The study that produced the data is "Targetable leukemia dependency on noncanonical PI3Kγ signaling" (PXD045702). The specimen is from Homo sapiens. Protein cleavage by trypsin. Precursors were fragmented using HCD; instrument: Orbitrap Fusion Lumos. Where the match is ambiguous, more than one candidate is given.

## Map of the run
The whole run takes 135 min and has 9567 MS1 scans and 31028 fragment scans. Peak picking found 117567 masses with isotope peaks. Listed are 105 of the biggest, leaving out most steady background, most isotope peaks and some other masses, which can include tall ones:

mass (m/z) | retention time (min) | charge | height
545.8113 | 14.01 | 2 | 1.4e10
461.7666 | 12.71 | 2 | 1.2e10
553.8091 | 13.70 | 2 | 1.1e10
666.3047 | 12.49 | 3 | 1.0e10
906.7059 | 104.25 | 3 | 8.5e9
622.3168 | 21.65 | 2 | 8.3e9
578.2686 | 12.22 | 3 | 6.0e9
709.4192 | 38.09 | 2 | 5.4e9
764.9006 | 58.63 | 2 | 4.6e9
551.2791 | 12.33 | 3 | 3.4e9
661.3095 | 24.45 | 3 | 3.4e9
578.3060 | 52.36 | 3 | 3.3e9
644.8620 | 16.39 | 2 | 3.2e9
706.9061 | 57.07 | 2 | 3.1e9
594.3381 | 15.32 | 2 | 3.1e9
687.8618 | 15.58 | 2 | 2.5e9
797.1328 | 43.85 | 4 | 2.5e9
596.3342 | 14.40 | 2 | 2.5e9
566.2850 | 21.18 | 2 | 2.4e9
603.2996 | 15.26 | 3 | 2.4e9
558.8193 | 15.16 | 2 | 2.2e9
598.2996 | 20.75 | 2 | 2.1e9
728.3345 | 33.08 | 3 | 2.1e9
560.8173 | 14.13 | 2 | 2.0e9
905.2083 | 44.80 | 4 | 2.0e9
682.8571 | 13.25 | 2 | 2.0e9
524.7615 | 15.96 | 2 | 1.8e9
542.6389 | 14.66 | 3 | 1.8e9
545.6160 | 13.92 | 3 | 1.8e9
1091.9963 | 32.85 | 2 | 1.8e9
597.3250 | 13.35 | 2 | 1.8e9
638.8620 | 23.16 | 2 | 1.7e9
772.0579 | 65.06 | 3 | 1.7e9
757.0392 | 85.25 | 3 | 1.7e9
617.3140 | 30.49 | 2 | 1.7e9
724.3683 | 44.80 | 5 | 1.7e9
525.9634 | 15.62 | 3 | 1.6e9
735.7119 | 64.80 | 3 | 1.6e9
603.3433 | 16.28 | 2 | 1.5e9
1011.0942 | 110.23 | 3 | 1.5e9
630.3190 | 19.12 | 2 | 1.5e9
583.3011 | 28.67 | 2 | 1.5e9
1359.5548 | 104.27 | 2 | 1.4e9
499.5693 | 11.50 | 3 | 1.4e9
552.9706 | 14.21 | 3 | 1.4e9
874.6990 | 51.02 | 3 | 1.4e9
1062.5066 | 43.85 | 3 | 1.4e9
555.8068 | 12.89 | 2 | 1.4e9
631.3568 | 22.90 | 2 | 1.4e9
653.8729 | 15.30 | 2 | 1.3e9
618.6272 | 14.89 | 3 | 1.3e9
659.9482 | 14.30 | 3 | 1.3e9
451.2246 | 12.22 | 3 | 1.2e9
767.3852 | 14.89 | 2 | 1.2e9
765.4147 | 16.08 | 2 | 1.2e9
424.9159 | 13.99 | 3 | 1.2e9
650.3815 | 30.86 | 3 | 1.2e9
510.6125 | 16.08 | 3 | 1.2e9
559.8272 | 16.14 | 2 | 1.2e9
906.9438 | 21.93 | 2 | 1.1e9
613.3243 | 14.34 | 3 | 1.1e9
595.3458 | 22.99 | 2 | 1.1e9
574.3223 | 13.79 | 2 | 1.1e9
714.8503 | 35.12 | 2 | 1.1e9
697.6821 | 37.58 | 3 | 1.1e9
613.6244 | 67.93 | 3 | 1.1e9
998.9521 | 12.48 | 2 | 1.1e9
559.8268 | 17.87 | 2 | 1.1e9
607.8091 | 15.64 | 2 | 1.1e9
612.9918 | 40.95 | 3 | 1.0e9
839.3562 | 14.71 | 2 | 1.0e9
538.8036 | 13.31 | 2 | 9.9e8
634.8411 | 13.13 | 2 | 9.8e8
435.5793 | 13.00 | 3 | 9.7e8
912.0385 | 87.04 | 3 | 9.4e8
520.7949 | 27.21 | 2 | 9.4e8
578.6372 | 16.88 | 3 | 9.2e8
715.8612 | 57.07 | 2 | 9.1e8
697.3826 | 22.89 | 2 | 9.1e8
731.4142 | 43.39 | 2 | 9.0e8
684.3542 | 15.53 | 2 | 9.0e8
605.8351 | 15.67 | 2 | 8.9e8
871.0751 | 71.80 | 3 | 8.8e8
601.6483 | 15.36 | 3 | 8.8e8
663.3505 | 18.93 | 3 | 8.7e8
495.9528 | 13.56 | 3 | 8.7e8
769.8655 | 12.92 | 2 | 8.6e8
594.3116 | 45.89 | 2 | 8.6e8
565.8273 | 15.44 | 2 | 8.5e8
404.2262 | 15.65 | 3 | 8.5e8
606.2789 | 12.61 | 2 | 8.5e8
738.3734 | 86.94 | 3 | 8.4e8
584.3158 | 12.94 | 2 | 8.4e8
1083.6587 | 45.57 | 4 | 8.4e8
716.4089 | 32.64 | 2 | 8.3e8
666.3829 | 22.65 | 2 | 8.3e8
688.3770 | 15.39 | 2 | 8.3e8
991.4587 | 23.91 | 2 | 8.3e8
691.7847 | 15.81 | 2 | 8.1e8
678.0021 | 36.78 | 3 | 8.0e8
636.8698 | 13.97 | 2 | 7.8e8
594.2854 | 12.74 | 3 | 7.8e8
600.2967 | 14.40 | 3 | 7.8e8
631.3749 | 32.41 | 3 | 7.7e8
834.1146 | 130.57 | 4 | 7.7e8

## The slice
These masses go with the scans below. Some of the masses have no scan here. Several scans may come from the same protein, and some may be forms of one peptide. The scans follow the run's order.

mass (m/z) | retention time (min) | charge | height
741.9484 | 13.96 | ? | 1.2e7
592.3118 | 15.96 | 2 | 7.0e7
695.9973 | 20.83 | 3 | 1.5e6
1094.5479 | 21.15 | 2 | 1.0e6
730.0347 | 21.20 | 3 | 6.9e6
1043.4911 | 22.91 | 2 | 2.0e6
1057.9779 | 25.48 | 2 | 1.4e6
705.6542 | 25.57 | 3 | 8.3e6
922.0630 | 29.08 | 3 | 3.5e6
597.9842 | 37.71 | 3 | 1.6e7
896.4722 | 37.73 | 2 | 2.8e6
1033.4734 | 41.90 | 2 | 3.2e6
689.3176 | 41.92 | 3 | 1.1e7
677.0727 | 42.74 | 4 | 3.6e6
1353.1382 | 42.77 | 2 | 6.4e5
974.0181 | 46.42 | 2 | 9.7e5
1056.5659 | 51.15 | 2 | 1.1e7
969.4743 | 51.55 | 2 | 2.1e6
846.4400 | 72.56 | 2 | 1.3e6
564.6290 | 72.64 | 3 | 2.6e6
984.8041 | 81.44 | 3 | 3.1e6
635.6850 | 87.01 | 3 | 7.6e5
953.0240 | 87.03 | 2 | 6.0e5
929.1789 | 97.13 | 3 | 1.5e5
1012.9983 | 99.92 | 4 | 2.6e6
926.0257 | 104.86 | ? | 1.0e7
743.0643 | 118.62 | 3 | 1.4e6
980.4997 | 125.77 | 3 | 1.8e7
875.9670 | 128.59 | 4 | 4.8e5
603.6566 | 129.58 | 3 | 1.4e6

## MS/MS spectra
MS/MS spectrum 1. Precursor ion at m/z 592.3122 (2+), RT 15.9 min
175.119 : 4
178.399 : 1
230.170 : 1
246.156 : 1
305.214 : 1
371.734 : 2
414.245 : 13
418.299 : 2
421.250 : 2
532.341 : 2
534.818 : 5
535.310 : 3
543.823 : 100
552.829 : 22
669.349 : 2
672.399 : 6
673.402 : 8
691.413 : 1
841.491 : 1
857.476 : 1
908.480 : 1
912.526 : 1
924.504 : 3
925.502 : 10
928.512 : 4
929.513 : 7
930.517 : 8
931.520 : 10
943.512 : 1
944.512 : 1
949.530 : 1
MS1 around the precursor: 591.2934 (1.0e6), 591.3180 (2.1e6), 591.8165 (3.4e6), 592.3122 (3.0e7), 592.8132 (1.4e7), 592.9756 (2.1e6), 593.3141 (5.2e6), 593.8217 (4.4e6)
Assigned peaks:
ion	m/z
y1	175.119
y2	246.156
y4	414.245
b1	418.299
b2	532.341
b4-H3PO4	672.399
cleaved tag	305.214
Top candidate: (tmtpro)-LNAS(ph)PAAR (confidence 90%)

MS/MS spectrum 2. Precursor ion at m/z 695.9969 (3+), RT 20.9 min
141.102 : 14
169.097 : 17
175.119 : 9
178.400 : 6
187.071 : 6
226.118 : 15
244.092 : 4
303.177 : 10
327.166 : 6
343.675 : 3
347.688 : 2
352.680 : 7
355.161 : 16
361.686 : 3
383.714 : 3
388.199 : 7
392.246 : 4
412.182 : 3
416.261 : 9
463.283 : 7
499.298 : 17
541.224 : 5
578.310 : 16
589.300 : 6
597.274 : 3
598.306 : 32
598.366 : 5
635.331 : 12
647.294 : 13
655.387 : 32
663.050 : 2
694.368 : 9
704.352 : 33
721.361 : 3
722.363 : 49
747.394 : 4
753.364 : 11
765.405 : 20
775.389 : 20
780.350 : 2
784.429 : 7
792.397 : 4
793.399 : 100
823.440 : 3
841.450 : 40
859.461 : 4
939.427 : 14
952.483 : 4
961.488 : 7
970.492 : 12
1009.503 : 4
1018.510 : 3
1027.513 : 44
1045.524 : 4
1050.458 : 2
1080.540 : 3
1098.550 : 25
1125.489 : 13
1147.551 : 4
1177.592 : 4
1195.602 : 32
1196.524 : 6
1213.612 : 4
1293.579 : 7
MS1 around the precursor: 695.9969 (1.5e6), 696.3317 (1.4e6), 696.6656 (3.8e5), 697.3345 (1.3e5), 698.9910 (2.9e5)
Assigned peaks:
ion	m/z
y1	175.119
y2	303.177
y3	416.261
y4	597.274
y6	753.364
y8	939.427
y10	1125.489
y11	1196.524
y12	1293.579
y12^2	647.294
b1	392.246
b2	463.283
b3	578.310
b4	635.331
b5	722.363
b6	793.399
b8	961.488
b9	1018.510
b10	1147.551
y4-H3PO4	499.298
y5-H3PO4	598.366
y6-H3PO4	655.387
y7-H3PO4	784.429
y8-H3PO4	841.450
y9-H3PO4	970.492
y9-H2O	1050.458
y10-H3PO4	1027.513
y11-H3PO4	1098.550
y12-H3PO4	1195.602
y12-H3PO4^2	598.306
b5-H2O	704.352
b6-H2O	775.389
a5	694.368
a6	765.405
int AP-CO	141.102
int AP	169.097
int AD	187.071
int PAG	226.118
int ADG	244.092
int SAPA	327.166
int PAGE	355.161
int PAGEG	412.182
int PAGEGE	541.224
Top candidate: (tmtpro)-SADGSAPAGEGEGVT(ph)LQR (confidence 99%)

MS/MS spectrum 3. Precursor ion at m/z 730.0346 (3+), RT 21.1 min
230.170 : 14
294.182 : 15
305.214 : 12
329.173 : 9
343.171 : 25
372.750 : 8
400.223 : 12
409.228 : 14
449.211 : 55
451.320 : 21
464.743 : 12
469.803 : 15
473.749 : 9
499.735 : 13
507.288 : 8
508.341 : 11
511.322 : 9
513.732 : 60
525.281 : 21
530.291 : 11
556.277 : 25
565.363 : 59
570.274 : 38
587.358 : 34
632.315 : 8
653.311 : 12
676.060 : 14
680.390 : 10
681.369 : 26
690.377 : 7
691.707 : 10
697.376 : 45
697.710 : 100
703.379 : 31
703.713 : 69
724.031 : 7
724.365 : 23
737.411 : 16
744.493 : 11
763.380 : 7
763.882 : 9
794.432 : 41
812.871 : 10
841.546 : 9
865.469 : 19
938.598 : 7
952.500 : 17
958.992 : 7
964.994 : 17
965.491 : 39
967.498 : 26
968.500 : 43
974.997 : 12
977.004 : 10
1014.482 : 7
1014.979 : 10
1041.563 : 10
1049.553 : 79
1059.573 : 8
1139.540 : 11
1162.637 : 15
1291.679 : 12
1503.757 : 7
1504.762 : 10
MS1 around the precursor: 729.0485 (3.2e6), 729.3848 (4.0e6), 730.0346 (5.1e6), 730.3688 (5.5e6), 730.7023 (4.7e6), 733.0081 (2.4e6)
Assigned peaks:
ion	m/z
y1	451.320
y2	508.341
y3	565.363
y4	680.390
y5	737.411
y6	794.432
y7	865.469
y8	952.500
y9	1049.553
y9^2	525.281
y10	1162.637
y11	1291.679
y13	1503.757
b3^2	343.171
b5^2	449.211
b6^2	513.732
b7	1139.540
b7^2	570.274
b3-H3PO4	587.358
b3-H3PO4^2	294.182
b5-H3PO4^2	400.223
b6-H3PO4^2	464.743
b7-H3PO4	1041.563
b9-H2O^2	653.311
b13-H3PO4^2	763.380
p-H3PO4^3	697.376
p-H2O^3	724.031
p-NH3^3	724.365
cleaved tag	305.214
p-H3PO4^3 isotope	697.710
b13-H3PO4^2 isotope	763.882
y13 isotope	1504.762
Top candidate: (tmtpro)-GRS(ph)PDELPSAGGDGGK(tmtpro) (confidence 99%)

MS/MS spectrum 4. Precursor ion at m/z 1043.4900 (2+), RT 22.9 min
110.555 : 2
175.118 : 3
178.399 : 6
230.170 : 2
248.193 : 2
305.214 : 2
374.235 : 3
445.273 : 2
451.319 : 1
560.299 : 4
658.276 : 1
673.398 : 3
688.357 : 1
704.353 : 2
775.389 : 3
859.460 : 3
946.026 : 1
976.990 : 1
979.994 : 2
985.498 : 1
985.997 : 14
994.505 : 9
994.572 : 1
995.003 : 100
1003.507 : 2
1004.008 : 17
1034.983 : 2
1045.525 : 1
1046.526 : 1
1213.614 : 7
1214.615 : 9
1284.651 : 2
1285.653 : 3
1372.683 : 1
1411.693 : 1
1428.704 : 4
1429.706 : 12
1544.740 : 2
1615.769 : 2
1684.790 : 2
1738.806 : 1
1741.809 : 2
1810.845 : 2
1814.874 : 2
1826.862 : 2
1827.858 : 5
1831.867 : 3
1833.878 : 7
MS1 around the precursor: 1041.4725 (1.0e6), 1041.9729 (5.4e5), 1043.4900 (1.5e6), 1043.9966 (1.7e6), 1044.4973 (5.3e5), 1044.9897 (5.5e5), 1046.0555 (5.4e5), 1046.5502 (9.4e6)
Assigned peaks:
ion	m/z
y1	175.118
y6	673.398
y8	859.460
y10	1045.525
y12	1213.614
y13	1284.651
y15	1428.704
b3	658.276
b2-H3PO4	445.273
b3-H3PO4	560.299
b5-H3PO4	704.353
b6-H3PO4	775.389
p-H3PO4^2	994.505
p-NH3^2	1034.983
cleaved tag	305.214
y10 isotope	1046.526
y12 isotope	1214.615
Top candidate: (tmtpro)-S(ph)ADGSAPAGEGEGVTLQR (confidence 90%)

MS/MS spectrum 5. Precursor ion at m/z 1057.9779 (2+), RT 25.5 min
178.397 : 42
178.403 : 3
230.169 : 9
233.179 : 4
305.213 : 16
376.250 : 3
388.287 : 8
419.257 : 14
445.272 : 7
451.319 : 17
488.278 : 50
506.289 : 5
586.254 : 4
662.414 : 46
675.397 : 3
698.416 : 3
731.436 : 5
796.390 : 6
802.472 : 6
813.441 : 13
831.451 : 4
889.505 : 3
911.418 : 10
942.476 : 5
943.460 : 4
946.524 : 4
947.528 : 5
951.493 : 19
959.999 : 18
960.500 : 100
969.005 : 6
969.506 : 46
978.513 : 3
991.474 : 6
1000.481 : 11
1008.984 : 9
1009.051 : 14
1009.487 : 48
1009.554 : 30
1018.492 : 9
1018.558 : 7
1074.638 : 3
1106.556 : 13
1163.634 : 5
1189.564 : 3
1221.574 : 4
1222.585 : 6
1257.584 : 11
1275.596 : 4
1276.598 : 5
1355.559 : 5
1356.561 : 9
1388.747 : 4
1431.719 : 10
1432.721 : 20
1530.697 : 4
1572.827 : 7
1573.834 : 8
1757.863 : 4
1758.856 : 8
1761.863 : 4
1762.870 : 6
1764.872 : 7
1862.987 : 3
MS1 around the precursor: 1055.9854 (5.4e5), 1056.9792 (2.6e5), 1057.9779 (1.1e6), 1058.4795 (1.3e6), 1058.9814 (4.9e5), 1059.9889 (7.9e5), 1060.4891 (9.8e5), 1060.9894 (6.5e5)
Assigned peaks:
ion	m/z
y1	451.319
y3	662.414
b1	419.257
b2	586.254
b4	796.390
b5	911.418
y4-H3PO4	731.436
y5-H3PO4	802.472
y6-H3PO4	889.505
y7-H3PO4	946.524
y8-H3PO4	1106.556
y9-H3PO4	1221.574
y11-H3PO4	1431.719
b2-H3PO4	488.278
b4-H3PO4	698.416
b5-H3PO4	813.441
b10-H3PO4	1355.559
p-H3PO4^2	1008.984
cleaved tag	305.213
y7-H3PO4 isotope	947.528
Top candidate: (tmtpro)-NS(ph)PLDC(cam)GSAS(ph)PNK(tmtpro) (confidence 98%)

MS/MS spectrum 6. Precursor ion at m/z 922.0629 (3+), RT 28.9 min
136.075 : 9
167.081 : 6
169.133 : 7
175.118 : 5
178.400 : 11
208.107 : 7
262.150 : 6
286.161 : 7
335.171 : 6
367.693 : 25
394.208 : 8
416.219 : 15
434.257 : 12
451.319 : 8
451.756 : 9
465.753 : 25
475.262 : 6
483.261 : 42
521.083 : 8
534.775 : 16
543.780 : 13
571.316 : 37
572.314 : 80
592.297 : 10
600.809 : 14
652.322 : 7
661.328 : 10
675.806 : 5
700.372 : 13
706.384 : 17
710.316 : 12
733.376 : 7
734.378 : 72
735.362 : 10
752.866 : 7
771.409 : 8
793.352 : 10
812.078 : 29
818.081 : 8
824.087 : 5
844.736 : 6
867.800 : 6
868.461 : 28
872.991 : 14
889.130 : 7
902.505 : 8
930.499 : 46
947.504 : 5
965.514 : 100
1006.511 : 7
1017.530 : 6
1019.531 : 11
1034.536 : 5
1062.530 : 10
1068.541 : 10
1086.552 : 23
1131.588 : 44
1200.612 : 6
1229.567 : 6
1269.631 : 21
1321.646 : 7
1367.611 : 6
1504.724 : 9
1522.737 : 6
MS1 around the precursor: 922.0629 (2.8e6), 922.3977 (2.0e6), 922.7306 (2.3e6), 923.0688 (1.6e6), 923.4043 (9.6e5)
Assigned peaks:
ion	m/z
y1	175.118
y2	262.150
y5	475.262
y6	572.314
y7	700.372
y8	771.409
y9	868.461
y10	965.514
y10^2	483.261
y12	1229.567
b1	434.257
b2	571.316
b2^2	286.161
b3	734.378
b3^2	367.693
b4^2	416.219
b5	930.499
b5^2	465.753
b6	1017.530
y10-H2O	947.504
y11-H3PO4	1034.536
y12-H3PO4	1131.588
b7-H3PO4	1086.552
b7-H3PO4^2	543.780
b9-H2O^2	675.806
a3	706.384
a5	902.505
int PPAQ	394.208
Y immonium	136.075
Top candidate: (tmtpro)-EHYPVSS(ph)PSS(ph)PS(ph)PPAQPGGVSR (confidence 55%); alternatively (tmtpro)-EHYPVSS(ph)PS(ph)SPS(ph)PPAQPGGVSR (confidence 45%)
The peaks do not settle the modification site.

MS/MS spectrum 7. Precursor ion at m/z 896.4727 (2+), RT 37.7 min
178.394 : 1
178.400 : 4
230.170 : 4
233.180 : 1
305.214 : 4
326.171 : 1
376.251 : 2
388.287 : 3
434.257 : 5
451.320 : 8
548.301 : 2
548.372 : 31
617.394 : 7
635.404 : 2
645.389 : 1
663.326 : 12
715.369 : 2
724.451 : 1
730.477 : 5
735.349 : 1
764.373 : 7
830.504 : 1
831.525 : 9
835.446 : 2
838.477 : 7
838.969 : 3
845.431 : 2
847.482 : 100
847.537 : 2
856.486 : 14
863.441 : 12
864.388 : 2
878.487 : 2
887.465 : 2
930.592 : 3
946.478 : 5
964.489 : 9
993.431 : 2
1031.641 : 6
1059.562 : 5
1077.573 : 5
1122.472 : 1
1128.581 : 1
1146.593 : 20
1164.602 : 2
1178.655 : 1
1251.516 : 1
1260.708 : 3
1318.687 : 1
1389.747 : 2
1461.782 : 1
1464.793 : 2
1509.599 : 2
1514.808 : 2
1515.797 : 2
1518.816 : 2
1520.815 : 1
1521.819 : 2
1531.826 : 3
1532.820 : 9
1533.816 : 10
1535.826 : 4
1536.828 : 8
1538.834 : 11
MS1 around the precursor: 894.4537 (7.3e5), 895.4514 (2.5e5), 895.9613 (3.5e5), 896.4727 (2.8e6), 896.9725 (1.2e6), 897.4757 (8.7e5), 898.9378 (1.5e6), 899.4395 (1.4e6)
Assigned peaks:
ion	m/z
y1	451.320
y2	548.372
y3	715.369
b1	434.257
b2	548.301
b3	663.326
b4	764.373
b5	863.441
b6	964.489
b7	1077.573
y3-H3PO4	617.394
y4-H3PO4	730.477
y5-H3PO4	831.525
y6-H3PO4	930.592
y7-H3PO4	1031.641
y9-H3PO4	1260.708
b5-H2O	845.431
b6-H2O	946.478
b7-H2O	1059.562
b8-H3PO4	1146.593
a5	835.446
p-H3PO4^2	847.482
p-H2O^2	887.465
cleaved tag	305.214
Top candidate: (tmtpro)-ENDTVTIS(ph)PK(tmtpro) (confidence 99%)

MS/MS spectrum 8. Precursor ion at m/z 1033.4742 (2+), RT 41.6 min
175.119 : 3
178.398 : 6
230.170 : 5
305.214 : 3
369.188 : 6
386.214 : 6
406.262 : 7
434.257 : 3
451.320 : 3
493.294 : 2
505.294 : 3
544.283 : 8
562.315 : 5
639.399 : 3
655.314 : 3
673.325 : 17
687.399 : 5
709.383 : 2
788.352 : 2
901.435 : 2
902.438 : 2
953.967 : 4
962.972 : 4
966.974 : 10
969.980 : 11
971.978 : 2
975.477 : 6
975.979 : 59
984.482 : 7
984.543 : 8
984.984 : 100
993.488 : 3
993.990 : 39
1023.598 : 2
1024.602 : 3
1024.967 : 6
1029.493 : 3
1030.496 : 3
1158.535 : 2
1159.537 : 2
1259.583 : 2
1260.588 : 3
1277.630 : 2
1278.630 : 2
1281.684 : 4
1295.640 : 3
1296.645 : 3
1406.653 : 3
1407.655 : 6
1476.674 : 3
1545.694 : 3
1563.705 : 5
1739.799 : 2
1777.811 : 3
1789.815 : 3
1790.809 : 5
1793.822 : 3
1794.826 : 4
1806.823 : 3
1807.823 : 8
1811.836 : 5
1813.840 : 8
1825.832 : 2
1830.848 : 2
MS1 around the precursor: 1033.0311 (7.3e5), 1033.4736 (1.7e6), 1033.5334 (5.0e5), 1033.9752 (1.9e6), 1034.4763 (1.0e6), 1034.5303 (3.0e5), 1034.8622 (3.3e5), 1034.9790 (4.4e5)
Assigned peaks:
ion	m/z
y1	175.119
y3	386.214
y5	544.283
y6	673.325
y7	788.352
y8	901.435
y9	1029.493
y10	1158.535
y11	1259.583
y12	1406.653
b1	406.262
b2	493.294
y3-NH3	369.188
y6-H2O	655.314
b3-H3PO4	562.315
b4-H3PO4	709.383
b8-H2O	1260.588
b9-H3PO4	1295.640
p-H3PO4^2	984.482
p-NH3^2	1024.967
cleaved tag	305.214
y8 isotope	902.438
y9 isotope	1030.496
y10 isotope	1159.537
b9-H3PO4 isotope	1296.645
Top candidate: (tmtpro)-TSS(ph)FTEQLDEGTPNR (confidence 95%)

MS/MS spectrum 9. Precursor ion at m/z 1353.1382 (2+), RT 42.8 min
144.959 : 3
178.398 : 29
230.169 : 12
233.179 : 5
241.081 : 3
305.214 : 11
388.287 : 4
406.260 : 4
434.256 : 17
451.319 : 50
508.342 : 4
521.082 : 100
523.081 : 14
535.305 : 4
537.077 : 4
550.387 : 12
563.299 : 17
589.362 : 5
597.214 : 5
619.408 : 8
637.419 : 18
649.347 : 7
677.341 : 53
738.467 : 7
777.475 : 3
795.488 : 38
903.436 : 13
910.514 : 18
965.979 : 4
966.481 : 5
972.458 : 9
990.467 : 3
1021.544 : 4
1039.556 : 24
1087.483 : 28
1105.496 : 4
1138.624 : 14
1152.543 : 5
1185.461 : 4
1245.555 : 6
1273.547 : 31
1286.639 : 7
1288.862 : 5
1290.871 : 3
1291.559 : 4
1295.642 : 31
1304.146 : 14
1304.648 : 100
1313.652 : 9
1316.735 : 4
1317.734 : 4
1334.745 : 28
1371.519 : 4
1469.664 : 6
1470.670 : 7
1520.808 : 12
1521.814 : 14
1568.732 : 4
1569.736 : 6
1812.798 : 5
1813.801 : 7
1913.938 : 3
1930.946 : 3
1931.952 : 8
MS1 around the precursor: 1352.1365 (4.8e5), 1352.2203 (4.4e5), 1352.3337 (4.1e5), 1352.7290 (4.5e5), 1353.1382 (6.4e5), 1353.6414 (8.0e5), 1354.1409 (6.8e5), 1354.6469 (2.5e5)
Assigned peaks:
ion	m/z
y1	451.319
y2	550.387
y3	637.419
y4	738.467
y5	795.488
y6	910.514
y7	1039.556
y8	1138.624
y10	1334.745
y12	1520.808
b1	434.256
b2	563.299
b3	677.341
b5	903.436
b7	1185.461
b9	1371.519
y3-H2O	619.408
y5-H2O	777.475
y7-H2O	1021.544
y10-H2O	1316.735
y16-H3PO4	1930.946
y16-H3PO4^2	965.979
b6-H3PO4	972.458
b7-H3PO4	1087.483
b9-H3PO4	1273.547
b11-H3PO4	1469.664
b12-H3PO4	1568.732
b14-H3PO4	1812.798
a1	406.260
a2	535.305
a3	649.347
p-H3PO4^2	1304.146
cleaved tag	305.214
y16-H3PO4^2 isotope	966.481
y10-H2O isotope	1317.734
b11-H3PO4 isotope	1470.670
y12 isotope	1521.814
b12-H3PO4 isotope	1569.736
b14-H3PO4 isotope	1813.801
Top candidate: (tmtpro)-EENPES(ph)DGEPVVEDGTSVK(tmtpro) (confidence 99%)

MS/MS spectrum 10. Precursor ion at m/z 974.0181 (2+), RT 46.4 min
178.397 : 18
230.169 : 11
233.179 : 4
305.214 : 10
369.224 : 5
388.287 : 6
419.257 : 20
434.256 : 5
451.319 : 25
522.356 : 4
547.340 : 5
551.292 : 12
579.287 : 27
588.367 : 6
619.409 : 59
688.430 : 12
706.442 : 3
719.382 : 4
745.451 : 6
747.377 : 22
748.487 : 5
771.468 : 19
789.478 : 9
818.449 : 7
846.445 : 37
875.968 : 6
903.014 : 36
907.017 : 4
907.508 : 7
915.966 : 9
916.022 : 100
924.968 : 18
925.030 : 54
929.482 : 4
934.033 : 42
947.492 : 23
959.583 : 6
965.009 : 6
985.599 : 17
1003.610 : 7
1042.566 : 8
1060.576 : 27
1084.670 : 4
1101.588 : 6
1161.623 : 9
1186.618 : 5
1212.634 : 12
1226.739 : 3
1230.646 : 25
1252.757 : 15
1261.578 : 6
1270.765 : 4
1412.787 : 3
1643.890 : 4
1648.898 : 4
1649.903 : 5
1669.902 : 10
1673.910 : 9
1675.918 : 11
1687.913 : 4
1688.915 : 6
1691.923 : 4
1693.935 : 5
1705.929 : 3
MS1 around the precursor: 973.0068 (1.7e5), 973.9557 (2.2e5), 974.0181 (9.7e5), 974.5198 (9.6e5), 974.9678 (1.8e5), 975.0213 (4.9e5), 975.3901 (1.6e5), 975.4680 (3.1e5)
Assigned peaks:
ion	m/z
y1	451.319
y2	522.356
y3	619.409
y7	1101.588
y7^2	551.292
b1	419.257
b2	579.287
b4	747.377
b5	846.445
b6	947.492
b7	1060.576
b8	1161.623
y4-H3PO4	688.430
y5-H3PO4	789.478
y7-H3PO4	1003.610
y10-H3PO4	1270.765
b6-H2O	929.482
b7-H2O	1042.566
b9-H3PO4	1230.646
a4	719.382
a5	818.449
p-H3PO4^2	925.030
p-H2O^2	965.009
cleaved tag	305.214
Top candidate: (tmtpro)-NC(cam)PAVTLTS(ph)PAK(tmtpro) (confidence 98%)

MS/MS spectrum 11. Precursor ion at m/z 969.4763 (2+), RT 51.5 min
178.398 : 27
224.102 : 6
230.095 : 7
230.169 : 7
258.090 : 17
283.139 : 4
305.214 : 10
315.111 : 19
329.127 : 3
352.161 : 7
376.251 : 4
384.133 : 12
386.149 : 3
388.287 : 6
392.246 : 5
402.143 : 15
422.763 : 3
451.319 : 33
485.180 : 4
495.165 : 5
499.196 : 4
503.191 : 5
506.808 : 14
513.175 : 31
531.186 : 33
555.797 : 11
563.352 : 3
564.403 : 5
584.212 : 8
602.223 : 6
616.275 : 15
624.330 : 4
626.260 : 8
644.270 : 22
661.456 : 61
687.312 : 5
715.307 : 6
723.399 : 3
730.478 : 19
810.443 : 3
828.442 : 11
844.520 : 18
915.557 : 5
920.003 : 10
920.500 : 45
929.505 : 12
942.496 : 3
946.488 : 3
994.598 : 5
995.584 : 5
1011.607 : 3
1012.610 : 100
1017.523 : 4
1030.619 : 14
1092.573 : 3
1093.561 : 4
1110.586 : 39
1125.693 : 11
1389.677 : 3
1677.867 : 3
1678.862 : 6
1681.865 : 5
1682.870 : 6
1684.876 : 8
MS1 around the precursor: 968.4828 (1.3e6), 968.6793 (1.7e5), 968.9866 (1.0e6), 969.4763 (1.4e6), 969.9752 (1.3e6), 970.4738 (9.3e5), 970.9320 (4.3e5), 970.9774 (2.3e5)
Assigned peaks:
ion	m/z
y1	451.319
y2	564.403
y3	661.456
y5	942.496
y7	1110.586
y7^2	555.797
b5	499.196
y4-H3PO4	730.478
y4-H2O	810.443
y5-H3PO4	844.520
y6-H3PO4	915.557
y7-H3PO4	1012.610
y7-H2O	1092.573
y7-NH3	1093.561
y7-H3PO4^2	506.808
y8-H3PO4	1125.693
y8-H3PO4^2	563.352
int PC(cam)-CO	230.095
int PC(cam)	258.090
int PAN	283.139
int PC(cam)G	315.111
int APC(cam)	329.127
int APC(cam)G	386.149
int PC(cam)GS	402.143
int PC(cam)GSE	531.186
int PC(cam)GSEL	644.270
cleaved tag	305.214
Top candidate: (ac)-AAPC(cam)GSELPANS(ph)PLK(tmtpro) (confidence 99%)

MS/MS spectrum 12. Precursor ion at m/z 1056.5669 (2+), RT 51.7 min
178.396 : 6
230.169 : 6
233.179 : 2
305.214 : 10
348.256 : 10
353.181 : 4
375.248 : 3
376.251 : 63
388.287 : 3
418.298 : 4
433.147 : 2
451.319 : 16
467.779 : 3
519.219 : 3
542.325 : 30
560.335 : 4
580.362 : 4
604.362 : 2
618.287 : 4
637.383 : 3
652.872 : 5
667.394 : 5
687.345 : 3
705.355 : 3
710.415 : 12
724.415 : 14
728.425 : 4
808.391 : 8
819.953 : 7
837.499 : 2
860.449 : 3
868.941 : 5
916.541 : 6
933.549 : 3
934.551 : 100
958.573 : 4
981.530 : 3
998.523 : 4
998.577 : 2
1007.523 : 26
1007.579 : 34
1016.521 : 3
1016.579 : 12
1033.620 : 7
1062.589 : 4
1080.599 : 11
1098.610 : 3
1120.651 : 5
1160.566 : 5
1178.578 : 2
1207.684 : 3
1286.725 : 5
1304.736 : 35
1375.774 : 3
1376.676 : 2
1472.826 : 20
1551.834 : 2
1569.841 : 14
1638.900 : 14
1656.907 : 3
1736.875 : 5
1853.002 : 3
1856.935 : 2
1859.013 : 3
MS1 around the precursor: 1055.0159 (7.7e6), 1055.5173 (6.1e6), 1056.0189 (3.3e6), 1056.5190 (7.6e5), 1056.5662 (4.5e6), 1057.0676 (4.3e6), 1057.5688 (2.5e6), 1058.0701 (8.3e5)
Assigned peaks:
ion	m/z
y1	451.319
y2	580.362
y3	667.394
y4	724.415
y5	837.499
y6	934.551
y7	1033.620
y8	1120.651
y9	1207.684
y10	1304.736
y10^2	652.872
y11	1375.774
y12	1472.826
y14	1736.875
y14^2	868.941
b1	376.251
b5	808.391
b9	1178.578
y6-H2O	916.541
y10-H2O	1286.725
y14-H3PO4	1638.900
y14-H3PO4^2	819.953
b3-H3PO4	542.325
b5-H3PO4	710.415
b8-H3PO4	981.530
b9-H3PO4	1080.599
b9-H2O	1160.566
a1	348.256
p-H3PO4^2	1007.579
int PAPS	353.181
int PS(ph)PA	433.147
cleaved tag	305.214
Top candidate: (tmtpro)-APS(ph)PAPSSVPLGSEK(tmtpro) (confidence 99%)

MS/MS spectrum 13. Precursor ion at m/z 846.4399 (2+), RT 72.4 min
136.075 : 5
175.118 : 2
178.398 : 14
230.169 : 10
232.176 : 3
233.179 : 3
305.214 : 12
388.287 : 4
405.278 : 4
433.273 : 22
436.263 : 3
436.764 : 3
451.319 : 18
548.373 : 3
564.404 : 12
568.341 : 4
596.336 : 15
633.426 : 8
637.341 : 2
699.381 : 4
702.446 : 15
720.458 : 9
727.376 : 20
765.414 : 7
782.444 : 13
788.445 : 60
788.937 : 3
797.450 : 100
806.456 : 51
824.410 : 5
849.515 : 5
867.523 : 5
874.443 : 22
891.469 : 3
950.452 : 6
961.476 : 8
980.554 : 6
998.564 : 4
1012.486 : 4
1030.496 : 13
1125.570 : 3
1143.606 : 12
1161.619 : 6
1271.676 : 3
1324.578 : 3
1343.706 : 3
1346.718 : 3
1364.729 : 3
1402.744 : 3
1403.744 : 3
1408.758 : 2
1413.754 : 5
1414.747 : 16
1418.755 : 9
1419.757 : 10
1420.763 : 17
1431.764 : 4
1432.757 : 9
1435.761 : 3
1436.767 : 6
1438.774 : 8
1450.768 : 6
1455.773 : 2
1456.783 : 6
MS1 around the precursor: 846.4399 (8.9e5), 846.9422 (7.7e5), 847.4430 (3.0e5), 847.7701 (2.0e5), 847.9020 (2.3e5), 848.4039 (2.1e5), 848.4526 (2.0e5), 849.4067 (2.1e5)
Assigned peaks:
ion	m/z
y1	451.319
y2	564.404
b1	433.273
b2	596.336
b3	727.376
b4	874.443
b5	961.476
y3-H3PO4	633.426
y4-H3PO4	720.458
y5-H3PO4	867.523
y6-H3PO4	998.564
y7-H3PO4	1161.619
b6-H3PO4	1030.496
a1	405.278
a2	568.341
a3	699.381
p-H3PO4^2	797.450
Y immonium	136.075
cleaved tag	305.214
Top candidate: (tmtpro)-QYMFSS(ph)LK(tmtpro) (confidence 99%)

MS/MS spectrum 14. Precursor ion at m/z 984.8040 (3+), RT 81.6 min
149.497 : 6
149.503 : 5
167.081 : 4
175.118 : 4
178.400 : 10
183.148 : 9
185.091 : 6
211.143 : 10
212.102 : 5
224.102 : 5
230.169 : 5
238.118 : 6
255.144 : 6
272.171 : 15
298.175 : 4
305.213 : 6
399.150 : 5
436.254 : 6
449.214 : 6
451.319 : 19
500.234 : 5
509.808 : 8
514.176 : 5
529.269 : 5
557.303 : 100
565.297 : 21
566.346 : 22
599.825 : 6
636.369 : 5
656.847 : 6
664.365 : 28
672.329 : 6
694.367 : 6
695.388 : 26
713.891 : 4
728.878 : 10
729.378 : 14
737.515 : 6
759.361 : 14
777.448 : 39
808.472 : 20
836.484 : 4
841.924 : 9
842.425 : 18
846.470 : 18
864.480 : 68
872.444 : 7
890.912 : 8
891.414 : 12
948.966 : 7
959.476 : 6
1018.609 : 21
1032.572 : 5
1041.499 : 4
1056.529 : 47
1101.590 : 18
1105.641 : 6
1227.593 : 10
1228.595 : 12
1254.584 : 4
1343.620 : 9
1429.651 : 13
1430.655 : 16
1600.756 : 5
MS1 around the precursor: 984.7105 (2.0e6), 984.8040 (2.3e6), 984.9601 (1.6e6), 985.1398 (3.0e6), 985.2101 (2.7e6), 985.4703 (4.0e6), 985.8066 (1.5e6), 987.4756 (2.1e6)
Assigned peaks:
ion	m/z
y1	175.118
y2	272.171
y5	557.303
y6	672.329
y7	759.361
y8	872.444
y9	959.476
y10	1056.529
y12	1227.593
y14	1429.651
b1	436.254
b2	565.297
b3	664.365
b4	777.448
b5	864.480
b7	1032.572
y2-NH3	255.144
b5-H2O	846.470
b8-H3PO4	1101.590
a3	636.369
a5	836.484
int SP-H2O	167.081
int SP	185.091
int NP	212.102
int LSP	298.175
int PSLSD	500.234
cleaved tag	305.213
y12 isotope	1228.595
y14 isotope	1430.655
Top candidate: (tmtpro)-MEVLSPAS(ph)PGGLSDGNPSLSDPSTPR (confidence 99%)

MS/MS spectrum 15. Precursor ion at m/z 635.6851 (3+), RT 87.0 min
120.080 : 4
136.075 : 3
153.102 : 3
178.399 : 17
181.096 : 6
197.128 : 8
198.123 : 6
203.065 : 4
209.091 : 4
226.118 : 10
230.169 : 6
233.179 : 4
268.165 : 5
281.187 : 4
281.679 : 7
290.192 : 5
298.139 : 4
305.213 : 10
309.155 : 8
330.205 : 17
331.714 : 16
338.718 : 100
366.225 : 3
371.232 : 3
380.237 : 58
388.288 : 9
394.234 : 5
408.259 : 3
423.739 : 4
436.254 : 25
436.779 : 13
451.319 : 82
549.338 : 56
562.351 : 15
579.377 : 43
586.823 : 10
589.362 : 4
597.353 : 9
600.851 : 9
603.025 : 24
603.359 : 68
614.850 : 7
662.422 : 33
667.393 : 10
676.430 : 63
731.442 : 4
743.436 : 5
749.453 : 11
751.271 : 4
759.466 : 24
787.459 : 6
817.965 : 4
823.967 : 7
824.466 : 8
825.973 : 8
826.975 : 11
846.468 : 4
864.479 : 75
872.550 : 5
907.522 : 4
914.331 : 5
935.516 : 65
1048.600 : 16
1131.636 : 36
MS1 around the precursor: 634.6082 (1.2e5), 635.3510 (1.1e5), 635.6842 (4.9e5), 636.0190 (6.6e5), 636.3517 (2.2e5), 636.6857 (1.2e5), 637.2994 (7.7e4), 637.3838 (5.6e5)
Assigned peaks:
ion	m/z
y1	451.319
y2	579.377
y2^2	290.192
y3	676.430
y3^2	338.718
b1	436.254
b2	549.338
b3	662.422
b4	749.453
b5	864.479
b6	935.516
b7	1048.600
y2-NH3	562.351
y2-NH3^2	281.679
y3-NH3^2	330.205
y4-H3PO4	759.466
y4-H3PO4^2	380.237
y5-H3PO4	872.550
y5-H3PO4^2	436.779
b4-H2O	731.442
b5-H2O	846.468
b8-H3PO4	1131.636
a1	408.259
a6	907.522
p-H3PO4^3	603.025
int PQ-CO	198.123
int SD	203.065
int PQ	226.118
cleaved tag	305.213
Top candidate: (tmtpro)-MLLSDALT(ph)PQK(tmtpro) (confidence 99%)

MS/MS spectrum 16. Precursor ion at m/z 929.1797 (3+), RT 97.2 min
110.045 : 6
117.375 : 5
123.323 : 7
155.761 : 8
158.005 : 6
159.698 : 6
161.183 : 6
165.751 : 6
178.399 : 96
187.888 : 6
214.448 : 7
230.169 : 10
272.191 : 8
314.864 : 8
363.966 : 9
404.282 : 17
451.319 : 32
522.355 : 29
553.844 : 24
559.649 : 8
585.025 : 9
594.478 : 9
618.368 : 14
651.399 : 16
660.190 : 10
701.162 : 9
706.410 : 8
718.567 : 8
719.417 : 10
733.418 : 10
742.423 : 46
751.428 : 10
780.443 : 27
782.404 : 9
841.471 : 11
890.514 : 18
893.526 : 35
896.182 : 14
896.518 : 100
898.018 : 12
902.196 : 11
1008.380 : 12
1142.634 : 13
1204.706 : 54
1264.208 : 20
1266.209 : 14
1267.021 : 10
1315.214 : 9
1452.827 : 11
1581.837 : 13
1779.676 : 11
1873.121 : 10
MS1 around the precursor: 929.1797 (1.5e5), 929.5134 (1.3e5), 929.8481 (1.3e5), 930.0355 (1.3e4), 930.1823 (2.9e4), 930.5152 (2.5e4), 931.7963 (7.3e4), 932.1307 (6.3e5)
Assigned peaks:
ion	m/z
y1	451.319
y2	522.355
y3	651.399
y4	780.443
y5	893.526
y8	1204.706
y10	1452.827
b1	404.282
y15-H3PO4^2	1142.634
b5-H3PO4^2	553.844
b6-H3PO4^2	618.368
b8-H3PO4^2	742.423
b8-H2O^2	782.404
b10-H3PO4^2	841.471
b11-H3PO4^2	898.018
p-H3PO4^3	896.518
Top candidate: (tmtpro)-VSK(tmtpro)NS(ph)ETFPTILEEAK(tmtpro) (confidence 75%); alternatively (tmtpro)-VS(ph)K(tmtpro)NSETFPTILEEAK(tmtpro) (confidence 20%)
The peaks do not settle the modification site.

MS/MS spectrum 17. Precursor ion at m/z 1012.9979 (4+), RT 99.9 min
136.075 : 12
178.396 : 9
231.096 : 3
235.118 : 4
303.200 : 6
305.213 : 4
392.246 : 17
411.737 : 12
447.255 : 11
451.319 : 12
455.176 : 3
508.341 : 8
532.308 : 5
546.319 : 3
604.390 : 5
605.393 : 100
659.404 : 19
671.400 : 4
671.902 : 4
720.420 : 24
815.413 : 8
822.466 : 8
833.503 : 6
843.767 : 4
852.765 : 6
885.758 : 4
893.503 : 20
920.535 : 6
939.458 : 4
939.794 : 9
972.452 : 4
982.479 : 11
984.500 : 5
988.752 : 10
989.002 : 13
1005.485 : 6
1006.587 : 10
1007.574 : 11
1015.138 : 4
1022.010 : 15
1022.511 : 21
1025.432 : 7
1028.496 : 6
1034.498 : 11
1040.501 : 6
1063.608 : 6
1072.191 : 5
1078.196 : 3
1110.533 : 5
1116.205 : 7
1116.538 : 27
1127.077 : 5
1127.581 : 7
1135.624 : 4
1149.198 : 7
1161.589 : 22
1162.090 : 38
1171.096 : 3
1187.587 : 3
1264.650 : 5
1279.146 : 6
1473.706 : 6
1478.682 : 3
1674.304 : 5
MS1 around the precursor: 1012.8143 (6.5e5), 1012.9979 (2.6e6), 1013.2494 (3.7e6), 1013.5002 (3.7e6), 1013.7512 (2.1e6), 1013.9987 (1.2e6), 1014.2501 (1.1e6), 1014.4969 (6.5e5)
Assigned peaks:
ion	m/z
y1	451.319
y2	508.341
y3	605.393
y3^2	303.200
y4	720.420
y5	833.503
y6	920.535
y7	1007.574
y8	1135.624
y12^2	815.413
y23^3	1015.138
b1	392.246
b3	546.319
b4	659.404
b5	822.466
b6	893.503
b7	1006.587
b8	1063.608
b15^2	1022.010
b17^2	1127.077
b18-H3PO4^2	1161.589
int PH	235.118
Y immonium	136.075
cleaved tag	305.213
b15^2 isotope	1022.511
b17^2 isotope	1127.581
b18-H3PO4^2 isotope	1162.090
Top candidate: (tmtpro)-SPGLYAIGYEEC(cam)IERPLS(ph)PHMEQSSLDPGK(tmtpro) (confidence 99%)

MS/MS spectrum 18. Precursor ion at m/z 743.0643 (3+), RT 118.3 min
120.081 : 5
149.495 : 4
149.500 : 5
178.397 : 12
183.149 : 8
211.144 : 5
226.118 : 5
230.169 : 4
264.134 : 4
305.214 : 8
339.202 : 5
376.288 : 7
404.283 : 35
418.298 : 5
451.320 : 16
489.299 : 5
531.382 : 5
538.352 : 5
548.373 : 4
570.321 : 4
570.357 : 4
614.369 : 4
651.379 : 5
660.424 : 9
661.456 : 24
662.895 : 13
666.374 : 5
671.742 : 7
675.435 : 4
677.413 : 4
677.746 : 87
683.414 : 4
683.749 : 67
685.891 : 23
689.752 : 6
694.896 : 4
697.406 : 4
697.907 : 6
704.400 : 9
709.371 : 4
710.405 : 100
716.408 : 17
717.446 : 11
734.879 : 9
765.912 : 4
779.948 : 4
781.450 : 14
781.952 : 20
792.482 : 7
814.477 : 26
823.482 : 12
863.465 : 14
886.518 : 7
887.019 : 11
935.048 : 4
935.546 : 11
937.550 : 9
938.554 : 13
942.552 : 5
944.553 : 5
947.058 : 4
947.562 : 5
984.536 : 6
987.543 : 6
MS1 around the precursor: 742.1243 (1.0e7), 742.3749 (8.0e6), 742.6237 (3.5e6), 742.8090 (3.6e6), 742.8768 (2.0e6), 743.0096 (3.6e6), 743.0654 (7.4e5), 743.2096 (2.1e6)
Assigned peaks:
ion	m/z
y1	451.320
y3	661.456
y8^2	666.374
b1	404.283
y12-H3PO4^2	863.465
b3-H3PO4	570.357
b9-H3PO4^2	651.379
b10-H3PO4^2	734.879
a1	376.288
p-H3PO4^3	710.405
F immonium	120.081
cleaved tag	305.214
Top candidate: (tmtpro)-VPS(ph)VESLFRS(ph)PIK(tmtpro) (confidence 90%)

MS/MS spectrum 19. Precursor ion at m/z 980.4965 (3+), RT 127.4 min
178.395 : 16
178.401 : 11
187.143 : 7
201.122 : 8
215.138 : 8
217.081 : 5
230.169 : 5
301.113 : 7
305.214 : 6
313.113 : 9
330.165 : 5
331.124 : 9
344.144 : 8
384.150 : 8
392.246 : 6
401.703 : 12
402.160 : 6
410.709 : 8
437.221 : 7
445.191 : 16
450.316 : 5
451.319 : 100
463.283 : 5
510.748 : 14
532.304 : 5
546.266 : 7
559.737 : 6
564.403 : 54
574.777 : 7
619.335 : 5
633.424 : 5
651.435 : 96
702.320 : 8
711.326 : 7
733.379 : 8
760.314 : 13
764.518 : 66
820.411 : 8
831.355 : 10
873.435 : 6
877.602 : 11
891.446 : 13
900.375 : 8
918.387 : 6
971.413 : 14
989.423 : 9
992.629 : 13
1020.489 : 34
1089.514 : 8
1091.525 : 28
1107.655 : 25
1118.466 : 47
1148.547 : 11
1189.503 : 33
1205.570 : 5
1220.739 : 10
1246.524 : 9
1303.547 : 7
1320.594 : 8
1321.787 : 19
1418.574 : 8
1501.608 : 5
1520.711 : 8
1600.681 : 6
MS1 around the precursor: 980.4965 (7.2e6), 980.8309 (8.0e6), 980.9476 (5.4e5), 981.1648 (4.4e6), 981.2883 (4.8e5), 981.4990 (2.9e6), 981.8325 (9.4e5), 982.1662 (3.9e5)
Assigned peaks:
ion	m/z
y1	451.319
y2	564.403
y3	651.435
y4	764.518
y5	877.602
y6	992.629
y7	1107.655
y8	1220.739
y9	1321.787
b1	392.246
b2	463.283
b5	831.355
b6	918.387
b7	989.423
b8	1118.466
b9	1189.503
b10	1246.524
b11	1303.547
b12	1418.574
y3-H2O	633.424
b3-H3PO4	532.304
b4-H3PO4	619.335
b5-H3PO4	733.379
b6-H3PO4	820.411
b6-H2O	900.375
b7-H3PO4	891.446
b7-H2O	971.413
b8-H3PO4	1020.489
b9-H3PO4	1091.525
b10-H3PO4	1148.547
b11-H3PO4	1205.570
b12-H3PO4	1320.594
b13-H2O	1501.608
b14-H3PO4	1520.711
b14-H2O	1600.681
int TL-CO	187.143
int TV	201.122
int TL	215.138
int DT	217.081
int AGGD	301.113
int TLD	330.165
int GGDT	331.124
int LDD	344.144
int NSAE	402.160
int TLDD	445.191
cleaved tag	305.214
Top candidate: (tmtpro)-SAS(ph)SNSAEAGGDTVTLDDILSLK(tmtpro) (confidence 75%); alternatively (tmtpro)-SASS(ph)NSAEAGGDTVTLDDILSLK(tmtpro) (confidence 20%)
The peaks do not settle the modification site.

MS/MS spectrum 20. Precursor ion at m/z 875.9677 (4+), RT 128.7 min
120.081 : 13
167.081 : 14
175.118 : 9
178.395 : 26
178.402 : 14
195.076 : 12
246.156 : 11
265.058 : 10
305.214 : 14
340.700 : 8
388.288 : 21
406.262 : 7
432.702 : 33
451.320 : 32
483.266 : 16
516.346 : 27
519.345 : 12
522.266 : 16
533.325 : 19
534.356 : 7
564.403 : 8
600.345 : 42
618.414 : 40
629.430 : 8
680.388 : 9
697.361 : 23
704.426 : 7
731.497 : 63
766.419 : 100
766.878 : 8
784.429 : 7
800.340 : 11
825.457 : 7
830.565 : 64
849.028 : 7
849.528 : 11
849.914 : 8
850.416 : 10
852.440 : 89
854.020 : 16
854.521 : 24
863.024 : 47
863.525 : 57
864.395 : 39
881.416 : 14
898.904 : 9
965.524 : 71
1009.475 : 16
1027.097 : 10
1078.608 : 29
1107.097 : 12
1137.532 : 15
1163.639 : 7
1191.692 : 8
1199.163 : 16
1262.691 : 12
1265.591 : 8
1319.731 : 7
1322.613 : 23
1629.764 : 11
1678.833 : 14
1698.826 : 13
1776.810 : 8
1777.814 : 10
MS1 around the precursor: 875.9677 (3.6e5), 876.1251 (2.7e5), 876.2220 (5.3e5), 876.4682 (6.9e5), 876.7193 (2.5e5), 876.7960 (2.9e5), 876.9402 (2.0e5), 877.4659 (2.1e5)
Assigned peaks:
ion	m/z
y1	175.118
y5	600.345
y7	864.395
y7^2	432.702
y16	1776.810
b2	533.325
b3	680.388
b5	852.440
b6	965.524
b7	1078.608
b8	1191.692
b10^2	863.024
b18^2	1262.691
y7-H3PO4	766.419
y16-H3PO4	1678.833
b10-H2O^2	854.020
a1	406.262
int PS(ph)	265.058
int TK(tmtpro)-H2O	516.346
int TK(tmtpro)	534.356
F immonium	120.081
cleaved tag	305.214
b10-H2O^2 isotope	854.521
b10^2 isotope	863.525
y16 isotope	1777.814
Top candidate: (tmtpro)-EVFGDLLLTK(tmtpro)PTEASADQLPS(ph)PSQLR (confidence 90%)

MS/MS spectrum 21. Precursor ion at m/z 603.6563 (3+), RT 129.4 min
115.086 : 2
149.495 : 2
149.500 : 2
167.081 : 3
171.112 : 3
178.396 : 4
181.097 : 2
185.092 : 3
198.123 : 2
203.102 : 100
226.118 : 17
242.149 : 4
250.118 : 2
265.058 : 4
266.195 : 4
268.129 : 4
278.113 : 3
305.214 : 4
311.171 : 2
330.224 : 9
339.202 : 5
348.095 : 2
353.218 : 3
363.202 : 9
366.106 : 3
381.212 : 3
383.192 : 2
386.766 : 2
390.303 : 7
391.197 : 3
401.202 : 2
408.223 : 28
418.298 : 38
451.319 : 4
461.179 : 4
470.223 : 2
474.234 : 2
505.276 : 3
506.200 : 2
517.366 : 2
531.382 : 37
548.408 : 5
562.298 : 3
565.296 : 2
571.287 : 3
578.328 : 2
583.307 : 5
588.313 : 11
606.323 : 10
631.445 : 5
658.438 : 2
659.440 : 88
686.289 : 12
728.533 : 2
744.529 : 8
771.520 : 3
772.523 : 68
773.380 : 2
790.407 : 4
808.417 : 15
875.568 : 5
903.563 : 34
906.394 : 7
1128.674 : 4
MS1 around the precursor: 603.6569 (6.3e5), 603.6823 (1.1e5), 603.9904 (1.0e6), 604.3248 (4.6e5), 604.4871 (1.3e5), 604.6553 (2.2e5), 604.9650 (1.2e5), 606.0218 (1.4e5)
Assigned peaks:
ion	m/z
y2	203.102
y4	401.202
y8	906.394
b1	418.298
b2	531.382
b3	659.440
b4	772.523
b5	903.563
b7	1128.674
y2-H2O	185.092
y4-H2O	383.192
y5-H3PO4	470.223
y6-H3PO4	583.307
y8-H3PO4	808.417
a1	390.303
a3	631.445
a4	744.529
a5	875.568
int PQ-CO	198.123
int PQ	226.118
int LQ	242.149
int S(ph)P	265.058
int PQL	339.202
int S(ph)PT-H2O	348.095
int S(ph)PT	366.106
int PQLS(ph)	506.200
cleaved tag	305.214
Top candidate: (tmtpro)-ILQLMPQLS(ph)PTPS (confidence 90%); alternatively (tmtpro)-ILQLMPQLSPT(ph)PS (confidence 5%)
The peaks do not settle the modification site.

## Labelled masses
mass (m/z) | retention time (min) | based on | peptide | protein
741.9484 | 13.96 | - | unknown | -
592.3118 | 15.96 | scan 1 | (tmtpro)-LNAS(ph)PAAR | TCF20
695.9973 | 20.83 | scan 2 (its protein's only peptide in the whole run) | (tmtpro)-SADGSAPAGEGEGVT(ph)LQR | SLC7A5 (rests on one peptide)
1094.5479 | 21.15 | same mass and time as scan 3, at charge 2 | (tmtpro)-GRS(ph)PDELPSAGGDGGK(tmtpro) | DIAPH1
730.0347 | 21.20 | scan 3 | (tmtpro)-GRS(ph)PDELPSAGGDGGK(tmtpro) | DIAPH1
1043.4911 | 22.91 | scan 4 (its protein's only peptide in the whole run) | (tmtpro)-S(ph)ADGSAPAGEGEGVTLQR | SLC7A5 (rests on one peptide)
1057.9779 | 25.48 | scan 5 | (tmtpro)-NS(ph)PLDC(cam)GSAS(ph)PNK(tmtpro) | ANKRD17
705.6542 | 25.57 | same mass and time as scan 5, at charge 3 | (tmtpro)-NS(ph)PLDC(cam)GSAS(ph)PNK(tmtpro) | ANKRD17
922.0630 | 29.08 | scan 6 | (tmtpro)-EHYPVSS(ph)PSS(ph)PS(ph)PPAQPGGVSR (site uncertain) | ANKRD17
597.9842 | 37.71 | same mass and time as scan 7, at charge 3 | (tmtpro)-ENDTVTIS(ph)PK(tmtpro) | TCF20
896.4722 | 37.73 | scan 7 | (tmtpro)-ENDTVTIS(ph)PK(tmtpro) | TCF20
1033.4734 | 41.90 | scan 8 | (tmtpro)-TSS(ph)FTEQLDEGTPNR | GOLGA4
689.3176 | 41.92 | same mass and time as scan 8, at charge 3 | (tmtpro)-TSS(ph)FTEQLDEGTPNR | GOLGA4
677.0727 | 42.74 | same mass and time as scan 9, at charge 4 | (tmtpro)-EENPES(ph)DGEPVVEDGTSVK(tmtpro) | GOLGA4
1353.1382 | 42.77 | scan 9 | (tmtpro)-EENPES(ph)DGEPVVEDGTSVK(tmtpro) | GOLGA4
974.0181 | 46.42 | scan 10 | (tmtpro)-NC(cam)PAVTLTS(ph)PAK(tmtpro) | TCF20
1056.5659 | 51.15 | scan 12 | (tmtpro)-APS(ph)PAPSSVPLGSEK(tmtpro) | ANKRD17
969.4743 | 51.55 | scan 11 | (ac)-AAPC(cam)GSELPANS(ph)PLK(tmtpro) | MSANTD2
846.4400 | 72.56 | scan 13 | (tmtpro)-QYMFSS(ph)LK(tmtpro) | XRCC5
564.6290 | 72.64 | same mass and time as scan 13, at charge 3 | (tmtpro)-QYMFSS(ph)LK(tmtpro) | XRCC5
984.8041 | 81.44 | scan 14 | (tmtpro)-MEVLSPAS(ph)PGGLSDGNPSLSDPSTPR | MSANTD2
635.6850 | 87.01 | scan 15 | (tmtpro)-MLLSDALT(ph)PQK(tmtpro) | TCF20
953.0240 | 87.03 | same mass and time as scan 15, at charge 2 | (tmtpro)-MLLSDALT(ph)PQK(tmtpro) | TCF20
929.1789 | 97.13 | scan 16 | (tmtpro)-VSK(tmtpro)NS(ph)ETFPTILEEAK(tmtpro) (site uncertain) | DIAPH1
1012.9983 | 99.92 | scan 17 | (tmtpro)-SPGLYAIGYEEC(cam)IERPLS(ph)PHMEQSSLDPGK(tmtpro) | MSANTD2
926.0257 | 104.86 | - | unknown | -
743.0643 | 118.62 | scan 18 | (tmtpro)-VPS(ph)VESLFRS(ph)PIK(tmtpro) | GOLGA4
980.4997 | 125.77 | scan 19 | (tmtpro)-SAS(ph)SNSAEAGGDTVTLDDILSLK(tmtpro) (site uncertain) | TCF20
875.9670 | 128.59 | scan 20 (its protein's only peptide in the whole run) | (tmtpro)-EVFGDLLLTK(tmtpro)PTEASADQLPS(ph)PSQLR | PLCG2 (rests on one peptide)
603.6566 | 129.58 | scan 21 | (tmtpro)-ILQLMPQLS(ph)PTPS (site uncertain) | TCF20

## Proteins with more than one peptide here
- Scans 1, 7, 10, 15, 19 and 21: 6 peptides of Transcription factor 20 (TCF20, Q9UGU0). These scans cover residues 411-423, 473-483, 571-578, 1327-1338, 1367-1389 and 1515-1524 of its 1960 residues.
- Scans 3 and 16: 2 peptides of Protein diaphanous homolog 1 (DIAPH1, O60610). These scans cover residues 20-35 and 1250-1265 of its 1272 residues.
- Scans 5, 6 and 12: 3 peptides of Ankyrin repeat domain-containing protein 17 (ANKRD17, O75179). These scans cover residues 2036-2070 and 2399-2413 of its 2603 residues.
- Scans 8, 9 and 18: 3 peptides of Golgin subfamily A member 4 (GOLGA4, Q13439). These scans cover residues 39-53, 69-81 and 261-279 of its 2230 residues.
- Scans 11, 14 and 17: 3 peptides of Myb/SANT-like DNA-binding domain-containing protein 2 (MSANTD2, Q6P1R3). These scans cover residues 2-16, 20-45 and 419-448 of its 559 residues.